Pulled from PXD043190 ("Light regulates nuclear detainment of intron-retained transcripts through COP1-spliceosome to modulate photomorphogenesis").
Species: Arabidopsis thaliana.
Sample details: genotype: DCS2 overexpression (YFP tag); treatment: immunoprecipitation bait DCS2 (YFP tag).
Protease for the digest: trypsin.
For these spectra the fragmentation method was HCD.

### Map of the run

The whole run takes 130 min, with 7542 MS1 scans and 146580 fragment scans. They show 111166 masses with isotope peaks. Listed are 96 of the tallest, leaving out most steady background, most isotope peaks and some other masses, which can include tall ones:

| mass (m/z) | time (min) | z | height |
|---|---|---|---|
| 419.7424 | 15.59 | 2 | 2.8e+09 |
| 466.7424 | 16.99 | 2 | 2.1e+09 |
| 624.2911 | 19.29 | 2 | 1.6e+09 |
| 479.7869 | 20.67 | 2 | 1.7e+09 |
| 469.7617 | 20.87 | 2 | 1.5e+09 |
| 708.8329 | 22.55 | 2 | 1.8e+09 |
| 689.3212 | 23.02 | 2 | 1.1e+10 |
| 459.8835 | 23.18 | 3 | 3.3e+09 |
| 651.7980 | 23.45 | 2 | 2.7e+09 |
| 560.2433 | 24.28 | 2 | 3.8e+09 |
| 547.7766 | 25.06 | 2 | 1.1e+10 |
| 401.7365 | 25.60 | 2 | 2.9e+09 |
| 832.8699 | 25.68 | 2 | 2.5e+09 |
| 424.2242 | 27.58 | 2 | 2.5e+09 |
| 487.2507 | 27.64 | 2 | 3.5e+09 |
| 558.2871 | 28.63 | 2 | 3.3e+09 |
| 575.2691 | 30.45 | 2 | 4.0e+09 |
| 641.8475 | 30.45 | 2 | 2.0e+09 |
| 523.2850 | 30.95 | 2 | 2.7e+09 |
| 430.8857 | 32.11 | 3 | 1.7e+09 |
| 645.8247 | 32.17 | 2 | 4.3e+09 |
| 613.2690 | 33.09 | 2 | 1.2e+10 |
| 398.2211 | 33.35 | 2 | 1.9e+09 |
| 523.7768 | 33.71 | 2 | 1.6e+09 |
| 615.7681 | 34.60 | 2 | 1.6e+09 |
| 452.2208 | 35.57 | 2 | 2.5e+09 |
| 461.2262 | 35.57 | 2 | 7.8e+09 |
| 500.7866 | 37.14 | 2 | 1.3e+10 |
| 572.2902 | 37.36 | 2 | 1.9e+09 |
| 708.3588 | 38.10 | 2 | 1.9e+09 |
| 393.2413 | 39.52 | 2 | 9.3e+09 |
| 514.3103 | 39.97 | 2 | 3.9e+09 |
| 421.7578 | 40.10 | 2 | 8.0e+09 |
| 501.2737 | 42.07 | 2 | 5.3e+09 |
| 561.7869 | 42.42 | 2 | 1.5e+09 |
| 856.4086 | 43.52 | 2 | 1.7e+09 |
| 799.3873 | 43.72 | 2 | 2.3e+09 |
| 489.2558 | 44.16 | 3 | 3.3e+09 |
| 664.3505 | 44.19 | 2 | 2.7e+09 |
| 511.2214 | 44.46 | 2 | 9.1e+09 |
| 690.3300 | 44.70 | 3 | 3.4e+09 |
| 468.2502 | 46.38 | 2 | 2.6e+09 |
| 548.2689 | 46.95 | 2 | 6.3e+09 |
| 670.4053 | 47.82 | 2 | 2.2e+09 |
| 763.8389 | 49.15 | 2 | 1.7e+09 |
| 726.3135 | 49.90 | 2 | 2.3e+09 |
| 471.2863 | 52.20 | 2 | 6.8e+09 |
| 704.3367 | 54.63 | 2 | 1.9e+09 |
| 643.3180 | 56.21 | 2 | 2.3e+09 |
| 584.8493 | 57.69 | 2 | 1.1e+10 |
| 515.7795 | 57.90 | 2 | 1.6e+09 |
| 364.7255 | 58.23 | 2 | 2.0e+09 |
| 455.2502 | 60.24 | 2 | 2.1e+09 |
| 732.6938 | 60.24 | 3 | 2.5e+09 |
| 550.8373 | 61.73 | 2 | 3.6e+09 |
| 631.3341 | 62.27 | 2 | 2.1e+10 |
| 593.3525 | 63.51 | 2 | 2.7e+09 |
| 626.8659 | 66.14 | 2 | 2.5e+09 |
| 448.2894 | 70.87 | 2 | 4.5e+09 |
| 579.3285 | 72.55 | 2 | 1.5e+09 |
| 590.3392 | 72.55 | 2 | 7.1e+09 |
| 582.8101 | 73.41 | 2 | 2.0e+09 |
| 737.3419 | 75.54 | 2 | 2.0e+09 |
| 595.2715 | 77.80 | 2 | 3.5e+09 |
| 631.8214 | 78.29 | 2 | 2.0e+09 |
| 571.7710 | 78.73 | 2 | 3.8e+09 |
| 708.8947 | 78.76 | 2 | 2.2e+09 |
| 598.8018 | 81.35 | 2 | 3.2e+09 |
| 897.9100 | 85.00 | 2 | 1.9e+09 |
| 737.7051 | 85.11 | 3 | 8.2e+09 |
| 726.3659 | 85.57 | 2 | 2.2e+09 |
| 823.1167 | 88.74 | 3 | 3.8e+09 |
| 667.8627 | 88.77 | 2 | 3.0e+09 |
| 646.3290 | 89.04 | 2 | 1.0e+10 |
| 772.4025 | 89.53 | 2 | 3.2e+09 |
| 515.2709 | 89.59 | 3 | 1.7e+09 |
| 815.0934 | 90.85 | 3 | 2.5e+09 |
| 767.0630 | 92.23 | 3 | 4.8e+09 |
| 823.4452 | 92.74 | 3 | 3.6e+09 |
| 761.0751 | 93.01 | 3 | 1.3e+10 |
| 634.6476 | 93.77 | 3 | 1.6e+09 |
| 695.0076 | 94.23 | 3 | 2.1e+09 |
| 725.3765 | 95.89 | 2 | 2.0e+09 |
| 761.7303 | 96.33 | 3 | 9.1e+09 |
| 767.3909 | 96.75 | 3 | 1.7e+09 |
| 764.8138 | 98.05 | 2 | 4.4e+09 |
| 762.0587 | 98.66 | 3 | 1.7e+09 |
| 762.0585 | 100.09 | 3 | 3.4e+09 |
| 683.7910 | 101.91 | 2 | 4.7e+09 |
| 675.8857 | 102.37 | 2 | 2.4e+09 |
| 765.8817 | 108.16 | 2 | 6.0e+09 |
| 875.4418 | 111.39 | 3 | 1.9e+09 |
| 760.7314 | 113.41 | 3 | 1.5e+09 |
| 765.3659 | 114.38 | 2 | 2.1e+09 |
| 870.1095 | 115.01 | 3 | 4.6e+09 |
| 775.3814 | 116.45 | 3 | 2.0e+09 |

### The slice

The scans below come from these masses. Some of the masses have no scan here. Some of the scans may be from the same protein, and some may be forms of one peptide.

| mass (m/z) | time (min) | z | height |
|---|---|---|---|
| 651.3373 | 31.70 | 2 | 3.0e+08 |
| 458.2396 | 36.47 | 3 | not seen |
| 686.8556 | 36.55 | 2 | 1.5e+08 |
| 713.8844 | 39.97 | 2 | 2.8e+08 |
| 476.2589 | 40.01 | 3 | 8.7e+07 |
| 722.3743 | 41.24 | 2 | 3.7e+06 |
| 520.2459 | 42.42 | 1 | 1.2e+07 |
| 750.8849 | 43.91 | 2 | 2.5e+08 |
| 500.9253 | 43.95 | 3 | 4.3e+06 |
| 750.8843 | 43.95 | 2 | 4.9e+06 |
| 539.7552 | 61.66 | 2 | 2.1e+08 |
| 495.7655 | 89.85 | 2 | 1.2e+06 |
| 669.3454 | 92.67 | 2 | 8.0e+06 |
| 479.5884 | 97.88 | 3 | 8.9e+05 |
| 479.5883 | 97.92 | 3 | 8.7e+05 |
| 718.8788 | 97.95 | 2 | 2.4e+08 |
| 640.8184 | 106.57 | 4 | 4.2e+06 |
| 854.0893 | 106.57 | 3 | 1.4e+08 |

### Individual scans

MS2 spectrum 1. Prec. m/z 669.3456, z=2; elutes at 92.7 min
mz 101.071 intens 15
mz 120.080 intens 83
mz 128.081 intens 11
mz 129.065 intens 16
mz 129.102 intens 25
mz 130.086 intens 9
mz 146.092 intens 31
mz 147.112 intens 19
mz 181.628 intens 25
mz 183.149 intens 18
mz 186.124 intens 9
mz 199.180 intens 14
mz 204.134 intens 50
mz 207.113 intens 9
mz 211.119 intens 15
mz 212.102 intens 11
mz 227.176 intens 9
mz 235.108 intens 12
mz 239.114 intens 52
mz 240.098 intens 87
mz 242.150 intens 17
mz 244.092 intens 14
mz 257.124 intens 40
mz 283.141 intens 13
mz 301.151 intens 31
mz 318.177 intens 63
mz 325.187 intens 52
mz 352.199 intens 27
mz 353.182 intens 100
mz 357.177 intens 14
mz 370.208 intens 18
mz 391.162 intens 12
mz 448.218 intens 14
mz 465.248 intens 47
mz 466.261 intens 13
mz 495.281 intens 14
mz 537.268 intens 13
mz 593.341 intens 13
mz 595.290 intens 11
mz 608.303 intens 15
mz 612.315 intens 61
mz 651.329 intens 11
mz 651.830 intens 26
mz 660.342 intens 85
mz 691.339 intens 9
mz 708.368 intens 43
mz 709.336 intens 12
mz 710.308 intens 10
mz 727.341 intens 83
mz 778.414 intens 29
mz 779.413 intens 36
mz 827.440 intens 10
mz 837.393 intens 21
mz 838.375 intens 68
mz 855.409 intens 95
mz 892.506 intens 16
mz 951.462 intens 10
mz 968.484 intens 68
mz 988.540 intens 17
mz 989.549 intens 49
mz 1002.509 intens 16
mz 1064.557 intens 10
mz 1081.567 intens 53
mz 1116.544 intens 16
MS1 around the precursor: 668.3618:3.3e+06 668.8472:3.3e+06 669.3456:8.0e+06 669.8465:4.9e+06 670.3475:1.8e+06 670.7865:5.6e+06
Best candidate: QQLLQDFFNGK
Match confidence: secure, 99%
Source protein: Heat shock 70 kDa protein 1 (HSP70-1, P22953) (or a close relative)
Matched peaks:
- 147.112: y1
- 204.134: y2
- 318.177: y3
- 465.248: y4
- 612.315: y5
- 727.341: y6
- 968.484: y8
- 1081.567: y9
- 257.124: b2
- 370.208: b3
- 129.102: y1-H2O
- 130.086: y1-NH3
- 186.124: y2-H2O
- 301.151: y3-NH3
- 448.218: y4-NH3
- 595.290: y5-NH3
- 709.336: y6-H2O
- 710.308: y6-NH3
- 837.393: y7-H2O
- 838.375: y7-NH3
- 951.462: y8-NH3
- 239.114: b2-H2O
- 240.098: b2-NH3
- 352.199: b3-H2O
- 353.182: b3-NH3
- 466.261: b4-NH3
- 593.341: b5-H2O
- 708.368: b6-H2O
- 1002.509: b8-H2O
- 1116.544: b9-H2O
- 101.071: a1
- 660.342: precursor-H2O^2+
- 199.180: int(LL-CO)
- 227.176: int(LL)
- 242.150: int(QL)
- 244.092: int(QD)
- 357.177: int(LQD)
- 391.162: int(QDF)
- 120.080: imm F

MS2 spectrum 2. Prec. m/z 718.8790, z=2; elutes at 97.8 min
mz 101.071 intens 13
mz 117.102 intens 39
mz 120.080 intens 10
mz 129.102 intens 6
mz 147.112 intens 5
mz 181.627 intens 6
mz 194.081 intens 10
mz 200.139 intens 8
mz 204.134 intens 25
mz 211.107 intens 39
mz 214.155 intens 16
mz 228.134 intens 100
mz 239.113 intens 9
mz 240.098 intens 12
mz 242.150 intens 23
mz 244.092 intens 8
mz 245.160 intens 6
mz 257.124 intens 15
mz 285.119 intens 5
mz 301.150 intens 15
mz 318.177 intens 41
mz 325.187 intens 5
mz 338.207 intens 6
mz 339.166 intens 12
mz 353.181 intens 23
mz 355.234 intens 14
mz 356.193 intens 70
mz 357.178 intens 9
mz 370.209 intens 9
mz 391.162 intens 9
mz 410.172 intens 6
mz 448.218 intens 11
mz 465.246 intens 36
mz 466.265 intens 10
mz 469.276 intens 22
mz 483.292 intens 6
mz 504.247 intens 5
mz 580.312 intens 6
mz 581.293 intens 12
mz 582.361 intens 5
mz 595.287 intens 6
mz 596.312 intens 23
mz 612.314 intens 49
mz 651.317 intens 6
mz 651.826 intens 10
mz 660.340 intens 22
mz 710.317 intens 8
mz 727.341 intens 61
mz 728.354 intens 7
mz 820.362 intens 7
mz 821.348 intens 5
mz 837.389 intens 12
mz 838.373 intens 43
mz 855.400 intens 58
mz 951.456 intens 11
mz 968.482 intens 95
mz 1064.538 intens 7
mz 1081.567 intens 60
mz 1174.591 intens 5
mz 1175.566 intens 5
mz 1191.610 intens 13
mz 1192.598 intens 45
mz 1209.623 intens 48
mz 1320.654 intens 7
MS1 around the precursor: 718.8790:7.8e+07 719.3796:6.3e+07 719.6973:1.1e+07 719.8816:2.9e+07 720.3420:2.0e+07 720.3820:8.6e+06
Relative to scan 1, this peptide measures about 99.07 Da heavier. The peaks in common include scan 1's y1, y2, y3, y4, y5, y6, y8 and y9. Shifted by that mass: scan 1's b2 to 356.193 (b3 here), b3 to 469.276 (b4 here).
Best candidate: VQQLLQDFFNGK
Match confidence: secure, 99%
Source protein: Heat shock 70 kDa protein 1 (HSP70-1, P22953) (or a close relative)
Matched peaks:
- 147.112: y1
- 204.134: y2
- 318.177: y3
- 465.246: y4
- 612.314: y5
- 727.341: y6
- 855.400: y7
- 968.482: y8
- 1081.567: y9
- 1209.623: y10
- 228.134: b2
- 356.193: b3
- 469.276: b4
- 582.361: b5
- 129.102: y1-H2O
- 301.150: y3-NH3
- 448.218: y4-NH3
- 595.287: y5-NH3
- 710.317: y6-NH3
- 837.389: y7-H2O
- 838.373: y7-NH3
- 951.456: y8-NH3
- 1064.538: y9-NH3
- 1191.610: y10-H2O
- 1192.598: y10-NH3
- 596.312: y10-H2O^2+
- 1320.654: y11-NH3
- 660.340: y11-H2O^2+
- 211.107: b2-NH3
- 339.166: b3-NH3
- 200.139: a2
- 214.155: int(QL-CO)
- 242.150: int(QL)
- 244.092: int(QD)
- 257.124: int(QQ)
- 355.234: int(QLL)
- 357.178: int(LQD)
- 370.209: int(QQL)
- 391.162: int(QDF)
- 410.172: int(DFF)
- 483.292: int(QQLL)
- 504.247: int(LQDF)
- 101.071: imm Q
- 120.080: imm F

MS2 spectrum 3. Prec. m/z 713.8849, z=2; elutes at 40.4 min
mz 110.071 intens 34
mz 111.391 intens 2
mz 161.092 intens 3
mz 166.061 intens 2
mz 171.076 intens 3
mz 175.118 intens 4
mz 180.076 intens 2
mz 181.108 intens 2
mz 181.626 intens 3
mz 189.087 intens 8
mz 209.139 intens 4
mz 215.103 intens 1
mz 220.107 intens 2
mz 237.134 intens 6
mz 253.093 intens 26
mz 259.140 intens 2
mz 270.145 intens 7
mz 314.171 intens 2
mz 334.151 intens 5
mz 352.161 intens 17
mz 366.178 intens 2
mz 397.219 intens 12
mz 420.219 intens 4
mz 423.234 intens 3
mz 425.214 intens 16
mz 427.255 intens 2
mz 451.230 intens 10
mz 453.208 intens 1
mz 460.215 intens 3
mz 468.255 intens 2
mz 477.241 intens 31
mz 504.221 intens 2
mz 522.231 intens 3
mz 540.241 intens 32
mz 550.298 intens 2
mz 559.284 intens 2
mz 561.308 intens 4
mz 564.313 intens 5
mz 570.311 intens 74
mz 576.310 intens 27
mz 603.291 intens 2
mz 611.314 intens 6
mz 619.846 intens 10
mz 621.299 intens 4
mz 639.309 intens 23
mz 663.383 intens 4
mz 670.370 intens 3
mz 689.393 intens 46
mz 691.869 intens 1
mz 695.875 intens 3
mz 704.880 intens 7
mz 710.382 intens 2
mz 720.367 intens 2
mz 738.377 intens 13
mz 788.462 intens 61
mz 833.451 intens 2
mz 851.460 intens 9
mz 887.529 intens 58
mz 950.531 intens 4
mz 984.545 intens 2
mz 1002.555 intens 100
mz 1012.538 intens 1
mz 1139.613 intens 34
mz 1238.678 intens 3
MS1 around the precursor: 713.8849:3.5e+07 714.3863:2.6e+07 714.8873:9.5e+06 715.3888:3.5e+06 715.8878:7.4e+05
Best candidate: STVHDVVLVGGSTR
Match confidence: secure, 99%
Source protein: Heat shock 70 kDa protein 1 (HSP70-1, P22953)
Matched peaks:
- 175.118: y1
- 420.219: y4
- 477.241: y5
- 576.310: y6
- 689.393: y7
- 788.462: y8
- 887.529: y9
- 1002.555: y10
- 1139.613: y11
- 570.311: y11^2+
- 1238.678: y12
- 619.846: y12^2+
- 670.370: y13^2+
- 189.087: b2
- 425.214: b4
- 540.241: b5
- 639.309: b6
- 738.377: b7
- 851.460: b8
- 950.531: b9
- 259.140: y2-NH3
- 460.215: y5-NH3
- 559.284: y6-NH3
- 984.545: y10-H2O
- 561.308: y11-H2O^2+
- 171.076: b2-H2O
- 270.145: b3-H2O
- 522.231: b5-H2O
- 621.299: b6-H2O
- 720.367: b7-H2O
- 833.451: b8-H2O
- 161.092: a2
- 397.219: a4
- 611.314: a6
- 710.382: a7
- 704.880: precursor-H2O^2+
- 209.139: int(VH-CO)
- 215.103: int(DV)
- 237.134: int(VH)
- 253.093: int(HD)
- 314.171: int(DVV)
- 352.161: int(VHD)
- 427.255: int(DVVL)
- 451.230: int(VHDV)
- 453.208: int(TVHD)
- 110.071: imm H

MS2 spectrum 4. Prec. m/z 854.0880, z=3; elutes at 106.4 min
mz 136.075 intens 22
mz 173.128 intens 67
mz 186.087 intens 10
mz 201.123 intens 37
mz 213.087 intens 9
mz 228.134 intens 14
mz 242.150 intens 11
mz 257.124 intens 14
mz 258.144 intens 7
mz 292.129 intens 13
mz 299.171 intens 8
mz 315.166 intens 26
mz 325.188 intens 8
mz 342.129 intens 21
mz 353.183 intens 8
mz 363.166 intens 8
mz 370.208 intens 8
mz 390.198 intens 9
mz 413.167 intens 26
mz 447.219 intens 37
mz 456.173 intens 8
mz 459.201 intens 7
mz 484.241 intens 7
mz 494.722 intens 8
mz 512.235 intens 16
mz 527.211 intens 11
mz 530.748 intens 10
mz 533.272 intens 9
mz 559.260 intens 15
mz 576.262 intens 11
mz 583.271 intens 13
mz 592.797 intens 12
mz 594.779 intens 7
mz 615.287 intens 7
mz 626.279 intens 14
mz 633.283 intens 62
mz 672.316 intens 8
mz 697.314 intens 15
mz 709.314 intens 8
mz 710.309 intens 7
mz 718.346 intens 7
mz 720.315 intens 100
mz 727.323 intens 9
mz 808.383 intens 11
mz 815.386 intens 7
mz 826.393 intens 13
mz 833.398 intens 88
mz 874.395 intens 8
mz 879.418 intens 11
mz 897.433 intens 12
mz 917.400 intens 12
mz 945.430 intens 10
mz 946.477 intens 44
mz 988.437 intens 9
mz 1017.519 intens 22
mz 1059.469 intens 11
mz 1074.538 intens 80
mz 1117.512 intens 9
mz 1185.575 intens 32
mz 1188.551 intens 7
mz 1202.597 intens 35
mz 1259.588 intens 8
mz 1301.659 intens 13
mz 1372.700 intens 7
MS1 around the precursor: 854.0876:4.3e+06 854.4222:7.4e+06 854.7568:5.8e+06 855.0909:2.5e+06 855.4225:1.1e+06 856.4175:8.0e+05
Best candidate: SINPDEAVAYGAAVQGAILSGEGNEK
Match confidence: secure, 99%
Source protein: Heat shock 70 kDa protein 1 (HSP70-1, P22953)
Matched peaks:
- 390.198: y3
- 447.219: y4
- 576.262: y5
- 633.283: y6
- 720.315: y7
- 833.398: y8
- 946.477: y9
- 1017.519: y10
- 1074.538: y11
- 1202.597: y12
- 1301.659: y13
- 1372.700: y14
- 201.123: b2
- 315.166: b3
- 727.323: b7
- 826.393: b8
- 897.433: b9
- 1117.512: b11
- 1188.551: b12
- 1259.588: b13
- 258.144: y2-H2O
- 815.386: y8-H2O
- 1185.575: y12-NH3
- 592.797: y12-H2O^2+
- 709.314: b7-H2O
- 808.383: b8-H2O
- 879.418: b9-H2O
- 173.128: a2
- 186.087: int(QG)
- 213.087: int(PD)
- 228.134: int(IN)
- 242.150: int(AVA)
- 257.124: int(QGA)
- 292.129: int(AYG)
- 299.171: int(AVQ)
- 325.188: int(INP)
- 342.129: int(PDE)
- 363.166: int(AYGA)
- 370.208: int(AAVQ)
- 413.167: int(PDEA)
- 456.173: int(NPDE)
- 512.235: int(PDEAV)
- 583.271: int(PDEAVA)
- 136.075: imm Y

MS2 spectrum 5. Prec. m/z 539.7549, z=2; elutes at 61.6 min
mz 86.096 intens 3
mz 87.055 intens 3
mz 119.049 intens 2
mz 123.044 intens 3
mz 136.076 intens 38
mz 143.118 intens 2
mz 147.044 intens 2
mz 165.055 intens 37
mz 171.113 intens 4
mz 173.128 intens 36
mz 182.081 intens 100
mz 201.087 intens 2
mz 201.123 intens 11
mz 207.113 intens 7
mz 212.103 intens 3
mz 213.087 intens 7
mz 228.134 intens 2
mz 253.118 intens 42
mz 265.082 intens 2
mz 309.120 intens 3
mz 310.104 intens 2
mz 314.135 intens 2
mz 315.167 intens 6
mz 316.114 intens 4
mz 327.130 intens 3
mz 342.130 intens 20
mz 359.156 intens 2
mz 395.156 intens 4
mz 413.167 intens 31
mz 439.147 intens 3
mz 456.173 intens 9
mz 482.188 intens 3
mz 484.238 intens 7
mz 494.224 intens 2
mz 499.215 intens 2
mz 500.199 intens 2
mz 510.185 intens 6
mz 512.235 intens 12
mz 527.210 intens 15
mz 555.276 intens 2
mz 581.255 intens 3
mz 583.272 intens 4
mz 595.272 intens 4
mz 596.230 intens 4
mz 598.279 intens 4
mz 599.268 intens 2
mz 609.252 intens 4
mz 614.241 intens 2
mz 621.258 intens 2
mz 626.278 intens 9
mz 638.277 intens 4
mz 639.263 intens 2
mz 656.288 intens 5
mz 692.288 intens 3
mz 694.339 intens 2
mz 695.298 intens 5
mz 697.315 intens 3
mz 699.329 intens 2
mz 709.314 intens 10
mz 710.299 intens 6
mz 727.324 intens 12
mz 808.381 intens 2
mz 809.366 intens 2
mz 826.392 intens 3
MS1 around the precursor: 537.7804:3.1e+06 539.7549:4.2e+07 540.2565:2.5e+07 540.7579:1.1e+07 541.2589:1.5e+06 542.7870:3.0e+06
Relative to scan 4, this peptide measures about 1481.75 Da lighter. Shared peaks include that scan's b2, b3, b7 and b8.
Best candidate: SINPDEAVAY
Match confidence: secure, 99%
Source protein: Heat shock 70 kDa protein 1 (HSP70-1, P22953) (or a close relative)
Matched peaks:
- 182.081: y1
- 253.118: y2
- 201.123: b2
- 315.167: b3
- 656.288: b6
- 727.324: b7
- 826.392: b8
- 638.277: b6-H2O
- 639.263: b6-NH3
- 709.314: b7-H2O
- 710.299: b7-NH3
- 808.381: b8-H2O
- 809.366: b8-NH3
- 173.128: a2
- 699.329: a7
- 143.118: int(AV-CO)
- 171.113: int(AV)
- 201.087: int(EA)
- 212.103: int(NP)
- 213.087: int(PD)
- 228.134: int(IN)
- 316.114: int(DEA)
- 327.130: int(NPD)
- 342.130: int(PDE)
- 413.167: int(PDEA)
- 456.173: int(NPDE)
- 512.235: int(PDEAV)
- 583.272: int(PDEAVA)
- 86.096: imm L/I
- 87.055: imm N
- 136.076: imm Y

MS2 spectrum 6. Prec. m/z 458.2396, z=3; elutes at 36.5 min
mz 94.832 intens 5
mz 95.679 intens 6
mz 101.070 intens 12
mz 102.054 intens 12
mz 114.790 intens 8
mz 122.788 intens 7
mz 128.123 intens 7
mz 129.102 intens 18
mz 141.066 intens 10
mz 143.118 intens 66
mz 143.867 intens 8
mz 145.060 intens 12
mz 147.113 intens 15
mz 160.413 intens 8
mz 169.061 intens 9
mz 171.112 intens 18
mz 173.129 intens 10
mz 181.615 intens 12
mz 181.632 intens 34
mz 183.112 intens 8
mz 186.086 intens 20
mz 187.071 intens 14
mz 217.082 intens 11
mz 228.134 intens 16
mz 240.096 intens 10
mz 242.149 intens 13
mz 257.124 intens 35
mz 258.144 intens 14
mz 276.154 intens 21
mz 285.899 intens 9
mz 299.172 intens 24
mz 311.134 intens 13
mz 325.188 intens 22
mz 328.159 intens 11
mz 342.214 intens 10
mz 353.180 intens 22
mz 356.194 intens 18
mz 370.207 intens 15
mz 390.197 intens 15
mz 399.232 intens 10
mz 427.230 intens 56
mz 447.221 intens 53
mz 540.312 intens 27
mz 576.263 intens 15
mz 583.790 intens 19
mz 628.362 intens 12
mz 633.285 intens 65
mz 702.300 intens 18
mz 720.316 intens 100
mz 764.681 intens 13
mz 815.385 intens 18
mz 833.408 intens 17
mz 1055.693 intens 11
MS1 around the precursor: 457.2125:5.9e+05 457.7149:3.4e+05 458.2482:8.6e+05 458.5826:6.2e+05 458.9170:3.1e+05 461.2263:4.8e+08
Against scan 4, the neutral mass is about 1187.55 Da lighter. Shared peaks include scan 4's y3, y4, y5, y6, y7 and y8.
Best candidate: AVQGAILSGEGNEK
Match confidence: secure, 99%
Source protein: Heat shock 70 kDa protein 1 (HSP70-1, P22953)
Matched peaks:
- 147.113: y1
- 276.154: y2
- 390.197: y3
- 447.221: y4
- 576.263: y5
- 633.285: y6
- 720.316: y7
- 833.408: y8
- 171.112: b2
- 299.172: b3
- 356.194: b4
- 427.230: b5
- 540.312: b6
- 129.102: y1-H2O
- 258.144: y2-H2O
- 702.300: y7-H2O
- 815.385: y8-H2O
- 143.118: a2
- 399.232: a5
- 145.060: int(SG)
- 169.061: int(GE-H2O)
- 186.086: int(QG)
- 187.071: int(GE)
- 228.134: int(VQ)
- 242.149: int(GAI)
- 257.124: int(QGA)
- 370.207: int(QGAI)
- 101.070: imm Q
- 102.054: imm E

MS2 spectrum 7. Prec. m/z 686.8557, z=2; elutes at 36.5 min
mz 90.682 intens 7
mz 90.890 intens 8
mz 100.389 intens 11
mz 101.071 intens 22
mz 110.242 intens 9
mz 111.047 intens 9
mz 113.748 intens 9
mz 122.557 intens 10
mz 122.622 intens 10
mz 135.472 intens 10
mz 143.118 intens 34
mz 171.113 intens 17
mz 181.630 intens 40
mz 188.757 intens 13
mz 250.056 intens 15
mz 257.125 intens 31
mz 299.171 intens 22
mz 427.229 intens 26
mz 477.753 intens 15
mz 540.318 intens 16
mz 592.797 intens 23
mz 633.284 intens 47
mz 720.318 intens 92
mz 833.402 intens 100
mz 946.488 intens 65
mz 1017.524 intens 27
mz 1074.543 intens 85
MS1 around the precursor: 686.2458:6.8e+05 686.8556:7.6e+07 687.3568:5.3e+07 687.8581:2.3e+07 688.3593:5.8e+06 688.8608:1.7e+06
Same neutral mass as scan 6, in a different charge state and at about the same time. Shared peaks include that scan's b2, b3, b5, b6, y6, y7 and y8.
Best candidate: AVQGAILSGEGNEK
Match confidence: secure, 99%
Source protein: Heat shock 70 kDa protein 1 (HSP70-1, P22953)
Matched peaks:
- 633.284: y6
- 720.318: y7
- 833.402: y8
- 946.488: y9
- 1017.524: y10
- 1074.543: y11
- 171.113: b2
- 299.171: b3
- 427.229: b5
- 540.318: b6
- 592.797: y12-H2O^2+
- 143.118: a2
- 257.125: int(QGA)
- 101.071: imm Q

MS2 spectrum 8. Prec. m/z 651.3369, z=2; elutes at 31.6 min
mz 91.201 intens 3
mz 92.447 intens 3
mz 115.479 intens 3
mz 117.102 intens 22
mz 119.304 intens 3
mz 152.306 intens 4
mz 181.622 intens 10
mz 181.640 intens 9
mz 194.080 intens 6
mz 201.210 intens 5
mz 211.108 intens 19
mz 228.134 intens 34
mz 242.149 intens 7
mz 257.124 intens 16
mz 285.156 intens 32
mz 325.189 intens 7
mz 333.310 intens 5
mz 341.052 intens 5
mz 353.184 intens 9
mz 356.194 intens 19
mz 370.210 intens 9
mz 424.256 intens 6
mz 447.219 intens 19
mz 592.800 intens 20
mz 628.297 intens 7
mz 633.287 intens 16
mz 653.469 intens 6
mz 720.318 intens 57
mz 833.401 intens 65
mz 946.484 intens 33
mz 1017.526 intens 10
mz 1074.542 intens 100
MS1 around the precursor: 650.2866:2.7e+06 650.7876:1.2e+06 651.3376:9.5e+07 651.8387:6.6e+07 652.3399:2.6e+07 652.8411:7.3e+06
Compared with scan 7, this peptide measures about 71.04 Da lighter. The peaks in common include scan 7's y6, y7, y8, y9, y10 and y11. Moved by the same mass: scan 7's b3 to 228.134 (b2 here), b5 to 356.194 (b4 here).
Best candidate: VQGAILSGEGNEK
Match confidence: secure, 99%
Source protein: Heat shock 70 kDa protein 1 (HSP70-1, P22953)
Matched peaks:
- 447.219: y4
- 633.287: y6
- 720.318: y7
- 833.401: y8
- 946.484: y9
- 1017.526: y10
- 1074.542: y11
- 228.134: b2
- 285.156: b3
- 356.194: b4
- 592.800: y12-H2O^2+
- 211.108: b2-NH3
- 242.149: int(GAI)
- 257.124: int(QGA)
- 370.210: int(QGAI)

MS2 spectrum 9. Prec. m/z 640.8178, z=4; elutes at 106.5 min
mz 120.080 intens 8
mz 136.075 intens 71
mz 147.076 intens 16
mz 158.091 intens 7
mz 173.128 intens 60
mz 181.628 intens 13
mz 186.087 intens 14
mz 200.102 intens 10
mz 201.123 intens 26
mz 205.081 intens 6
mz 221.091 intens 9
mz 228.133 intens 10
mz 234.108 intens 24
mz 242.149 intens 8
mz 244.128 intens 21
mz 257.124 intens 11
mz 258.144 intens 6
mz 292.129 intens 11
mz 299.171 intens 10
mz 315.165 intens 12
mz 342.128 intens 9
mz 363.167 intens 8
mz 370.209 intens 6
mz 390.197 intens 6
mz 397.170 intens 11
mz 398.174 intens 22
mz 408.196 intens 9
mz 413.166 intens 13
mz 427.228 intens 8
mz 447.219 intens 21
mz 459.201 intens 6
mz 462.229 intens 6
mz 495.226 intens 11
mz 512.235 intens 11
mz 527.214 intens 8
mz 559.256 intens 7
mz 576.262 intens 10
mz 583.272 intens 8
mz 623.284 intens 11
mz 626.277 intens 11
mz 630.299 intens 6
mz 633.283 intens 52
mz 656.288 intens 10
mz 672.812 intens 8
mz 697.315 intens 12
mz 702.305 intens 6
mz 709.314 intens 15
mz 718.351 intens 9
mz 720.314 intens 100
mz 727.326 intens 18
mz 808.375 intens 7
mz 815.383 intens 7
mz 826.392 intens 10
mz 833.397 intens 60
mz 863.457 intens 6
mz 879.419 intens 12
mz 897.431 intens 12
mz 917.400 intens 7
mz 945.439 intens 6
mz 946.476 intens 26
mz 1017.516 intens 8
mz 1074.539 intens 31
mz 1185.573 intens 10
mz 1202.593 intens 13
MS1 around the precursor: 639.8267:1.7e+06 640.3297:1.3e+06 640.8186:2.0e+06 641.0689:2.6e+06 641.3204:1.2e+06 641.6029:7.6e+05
The same neutral mass as scan 4, at another charge and at about the same time. Recurring here: that scan's y5, y6, y7, y8, y9, y10, y11 and y12.
Best candidate: SINPDEAVAYGAAVQGAILSGEGNEK
Match confidence: secure, 99%
Source protein: Heat shock 70 kDa protein 1 (HSP70-1, P22953)
Matched peaks:
- 390.197: y3
- 447.219: y4
- 576.262: y5
- 633.283: y6
- 720.314: y7
- 833.397: y8
- 946.476: y9
- 1017.516: y10
- 1074.539: y11
- 1202.593: y12
- 201.123: b2
- 315.165: b3
- 656.288: b6
- 727.326: b7
- 826.392: b8
- 897.431: b9
- 258.144: y2-H2O
- 702.305: y7-H2O
- 815.383: y8-H2O
- 408.196: y8-H2O^2+
- 1185.573: y12-NH3
- 709.314: b7-H2O
- 808.375: b8-H2O
- 879.419: b9-H2O
- 173.128: a2
- 158.091: int(QG-CO)
- 186.087: int(QG)
- 200.102: int(GAA)
- 221.091: int(YG)
- 228.133: int(IN)
- 242.149: int(AVA)
- 257.124: int(QGA)
- 292.129: int(AYG)
- 299.171: int(AVQ)
- 342.128: int(PDE)
- 363.167: int(AYGA)
- 370.209: int(AAVQ)
- 413.166: int(PDEA)
- 512.235: int(PDEAV)
- 583.272: int(PDEAVA)
- 136.075: imm Y

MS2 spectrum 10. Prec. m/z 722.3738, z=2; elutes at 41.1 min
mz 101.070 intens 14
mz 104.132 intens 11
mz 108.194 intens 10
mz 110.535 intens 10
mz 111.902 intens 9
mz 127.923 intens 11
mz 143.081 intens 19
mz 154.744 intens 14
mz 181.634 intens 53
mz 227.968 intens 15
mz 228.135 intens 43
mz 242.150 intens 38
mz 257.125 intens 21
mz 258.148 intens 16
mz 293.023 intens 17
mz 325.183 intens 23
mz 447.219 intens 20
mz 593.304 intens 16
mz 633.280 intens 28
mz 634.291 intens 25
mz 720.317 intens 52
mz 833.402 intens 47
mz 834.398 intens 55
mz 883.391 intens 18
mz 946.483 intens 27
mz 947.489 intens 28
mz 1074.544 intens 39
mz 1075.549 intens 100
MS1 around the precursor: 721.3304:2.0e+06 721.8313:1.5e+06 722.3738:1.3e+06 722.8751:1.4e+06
Compared with scan 6, the neutral mass is about 71.04 Da heavier. Recurring here: that scan's y4, y6, y7 and y8. Moved by the same mass: that scan's b2 to 242.150 (b3 here).
Best candidate: AAVQGAILSGEGNEK
Match confidence: secure, 99%
Source protein: Heat shock 70 kDa protein 1 (HSP70-1, P22953)
Matched peaks:
- 447.219: y4
- 633.280: y6
- 720.317: y7
- 833.402: y8
- 946.483: y9
- 1074.544: y11
- 143.081: b2
- 242.150: b3
- 258.148: y2-H2O
- 257.125: int(QGA)
- 101.070: imm Q
- 947.489: y9 M+1

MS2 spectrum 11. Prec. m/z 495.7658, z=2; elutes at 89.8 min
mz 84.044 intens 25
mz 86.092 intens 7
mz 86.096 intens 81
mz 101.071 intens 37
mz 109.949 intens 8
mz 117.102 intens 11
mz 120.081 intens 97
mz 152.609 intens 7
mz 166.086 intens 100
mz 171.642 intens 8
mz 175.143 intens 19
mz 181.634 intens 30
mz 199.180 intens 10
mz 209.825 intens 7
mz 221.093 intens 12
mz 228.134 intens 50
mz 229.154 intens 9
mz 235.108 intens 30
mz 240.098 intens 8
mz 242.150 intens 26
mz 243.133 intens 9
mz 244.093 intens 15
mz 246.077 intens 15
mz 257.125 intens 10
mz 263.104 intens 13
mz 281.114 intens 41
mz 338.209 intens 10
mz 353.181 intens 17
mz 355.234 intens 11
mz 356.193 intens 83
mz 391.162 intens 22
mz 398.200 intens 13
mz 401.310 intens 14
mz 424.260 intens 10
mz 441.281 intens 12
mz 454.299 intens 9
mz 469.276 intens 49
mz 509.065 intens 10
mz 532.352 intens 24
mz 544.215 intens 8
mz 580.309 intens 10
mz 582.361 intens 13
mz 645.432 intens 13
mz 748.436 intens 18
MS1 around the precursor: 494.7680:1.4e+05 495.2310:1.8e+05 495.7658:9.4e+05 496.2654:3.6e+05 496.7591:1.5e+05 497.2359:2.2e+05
Compared with scan 2, the neutral mass is about 446.23 Da lighter. Shared peaks include that scan's b2, b3, b4 and b5. Shifted by that mass: that scan's y5 to 166.086 (y1 here), y6 to 281.114 (y2 here).
Best candidate: VQQLLQDF
Match confidence: secure, 99%
Source protein: Heat shock 70 kDa protein 1 (HSP70-1, P22953) (or a close relative)
Matched peaks:
- 166.086: y1
- 281.114: y2
- 228.134: b2
- 356.193: b3
- 469.276: b4
- 582.361: b5
- 263.104: y2-H2O
- 391.162: y3-H2O
- 441.281: a4
- 242.150: int(QL)
- 244.093: int(QD)
- 257.125: int(QQ)
- 355.234: int(QLL)
- 84.044: imm Q-NH3
- 86.096: imm L/I
- 101.071: imm Q
- 120.081: imm F

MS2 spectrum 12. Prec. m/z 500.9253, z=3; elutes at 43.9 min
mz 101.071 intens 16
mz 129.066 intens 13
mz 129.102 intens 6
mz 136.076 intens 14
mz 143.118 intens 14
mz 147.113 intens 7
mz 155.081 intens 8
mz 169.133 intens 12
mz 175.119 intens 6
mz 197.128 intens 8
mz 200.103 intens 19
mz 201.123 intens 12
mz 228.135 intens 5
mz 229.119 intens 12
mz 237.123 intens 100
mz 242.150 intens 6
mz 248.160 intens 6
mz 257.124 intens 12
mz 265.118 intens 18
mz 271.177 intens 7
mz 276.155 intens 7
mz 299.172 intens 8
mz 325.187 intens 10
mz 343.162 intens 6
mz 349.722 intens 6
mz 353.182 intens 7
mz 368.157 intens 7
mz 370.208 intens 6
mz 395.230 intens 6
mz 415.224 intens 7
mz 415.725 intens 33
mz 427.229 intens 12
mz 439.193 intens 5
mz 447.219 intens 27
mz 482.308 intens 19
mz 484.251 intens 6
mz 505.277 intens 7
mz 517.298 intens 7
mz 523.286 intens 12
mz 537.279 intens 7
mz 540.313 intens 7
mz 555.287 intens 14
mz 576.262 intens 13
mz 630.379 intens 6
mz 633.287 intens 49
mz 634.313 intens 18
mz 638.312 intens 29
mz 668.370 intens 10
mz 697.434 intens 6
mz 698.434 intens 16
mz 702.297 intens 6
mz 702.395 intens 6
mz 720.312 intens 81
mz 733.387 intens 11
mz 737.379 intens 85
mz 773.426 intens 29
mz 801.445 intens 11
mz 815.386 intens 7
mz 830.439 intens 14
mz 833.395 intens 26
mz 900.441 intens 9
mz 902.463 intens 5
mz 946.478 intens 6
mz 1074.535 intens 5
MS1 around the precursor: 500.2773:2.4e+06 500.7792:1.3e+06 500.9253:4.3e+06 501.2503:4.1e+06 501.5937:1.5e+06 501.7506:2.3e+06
Compared with scan 10, this peptide measures about 57.02 Da heavier. The peaks in common include scan 10's y4, y6, y7, y8, y9 and y11. Moved by the same mass: scan 10's b2 to 200.103 (b3 here), b3 to 299.172 (b4 here).
Best candidate: GAAVQGAILSGEGNEK
Match confidence: secure, 99%
Source protein: Heat shock 70 kDa protein 1 (HSP70-1, P22953)
Matched peaks:
- 147.113: y1
- 276.155: y2
- 447.219: y4
- 576.262: y5
- 633.287: y6
- 720.312: y7
- 833.395: y8
- 946.478: y9
- 1074.535: y11
- 129.066: b2
- 200.103: b3
- 299.172: b4
- 427.229: b5
- 484.251: b6
- 555.287: b7
- 668.370: b8
- 129.102: y1-H2O
- 702.297: y7-H2O
- 815.386: y8-H2O
- 537.279: b7-H2O
- 101.071: a2
- 271.177: a4
- 242.150: int(AAV)
- 257.124: int(QGA)
- 370.208: int(AAVQ)

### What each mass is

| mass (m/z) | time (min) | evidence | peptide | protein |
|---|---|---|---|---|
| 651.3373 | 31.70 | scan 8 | VQGAILSGEGNEK | HSP70-1 |
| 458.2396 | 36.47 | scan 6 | AVQGAILSGEGNEK | HSP70-1 |
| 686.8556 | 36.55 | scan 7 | AVQGAILSGEGNEK | HSP70-1 |
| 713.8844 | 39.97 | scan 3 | STVHDVVLVGGSTR | HSP70-1 |
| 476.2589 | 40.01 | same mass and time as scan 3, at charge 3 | STVHDVVLVGGSTR | HSP70-1 |
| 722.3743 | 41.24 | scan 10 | AAVQGAILSGEGNEK | HSP70-1 |
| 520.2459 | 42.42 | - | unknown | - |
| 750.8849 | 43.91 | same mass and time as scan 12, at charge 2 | GAAVQGAILSGEGNEK | HSP70-1 |
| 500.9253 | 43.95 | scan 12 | GAAVQGAILSGEGNEK | HSP70-1 |
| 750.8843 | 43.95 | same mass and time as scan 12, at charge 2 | GAAVQGAILSGEGNEK | HSP70-1 |
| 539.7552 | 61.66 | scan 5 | SINPDEAVAY | HSP70-1 (or a close relative) |
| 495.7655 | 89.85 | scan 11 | VQQLLQDF | HSP70-1 (or a close relative) |
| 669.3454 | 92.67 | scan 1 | QQLLQDFFNGK | HSP70-1 (or a close relative) |
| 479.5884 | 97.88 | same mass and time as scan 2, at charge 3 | VQQLLQDFFNGK | HSP70-1 (or a close relative) |
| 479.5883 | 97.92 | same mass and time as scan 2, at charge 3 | VQQLLQDFFNGK | HSP70-1 (or a close relative) |
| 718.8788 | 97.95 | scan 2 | VQQLLQDFFNGK | HSP70-1 (or a close relative) |
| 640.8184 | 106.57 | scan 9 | SINPDEAVAYGAAVQGAILSGEGNEK | HSP70-1 |
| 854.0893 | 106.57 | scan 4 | SINPDEAVAYGAAVQGAILSGEGNEK | HSP70-1 |

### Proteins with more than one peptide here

- Scans 1, 2, 3, 4, 5, 6, 7, 8, 9, 10, 11 and 12: 10 peptides of Heat shock 70 kDa protein 1 (HSP70-1, P22953). These scans cover residues 335-348, 352-363 and 368-393 of its 651 residues. 4 of the peptides could also come from a close relative.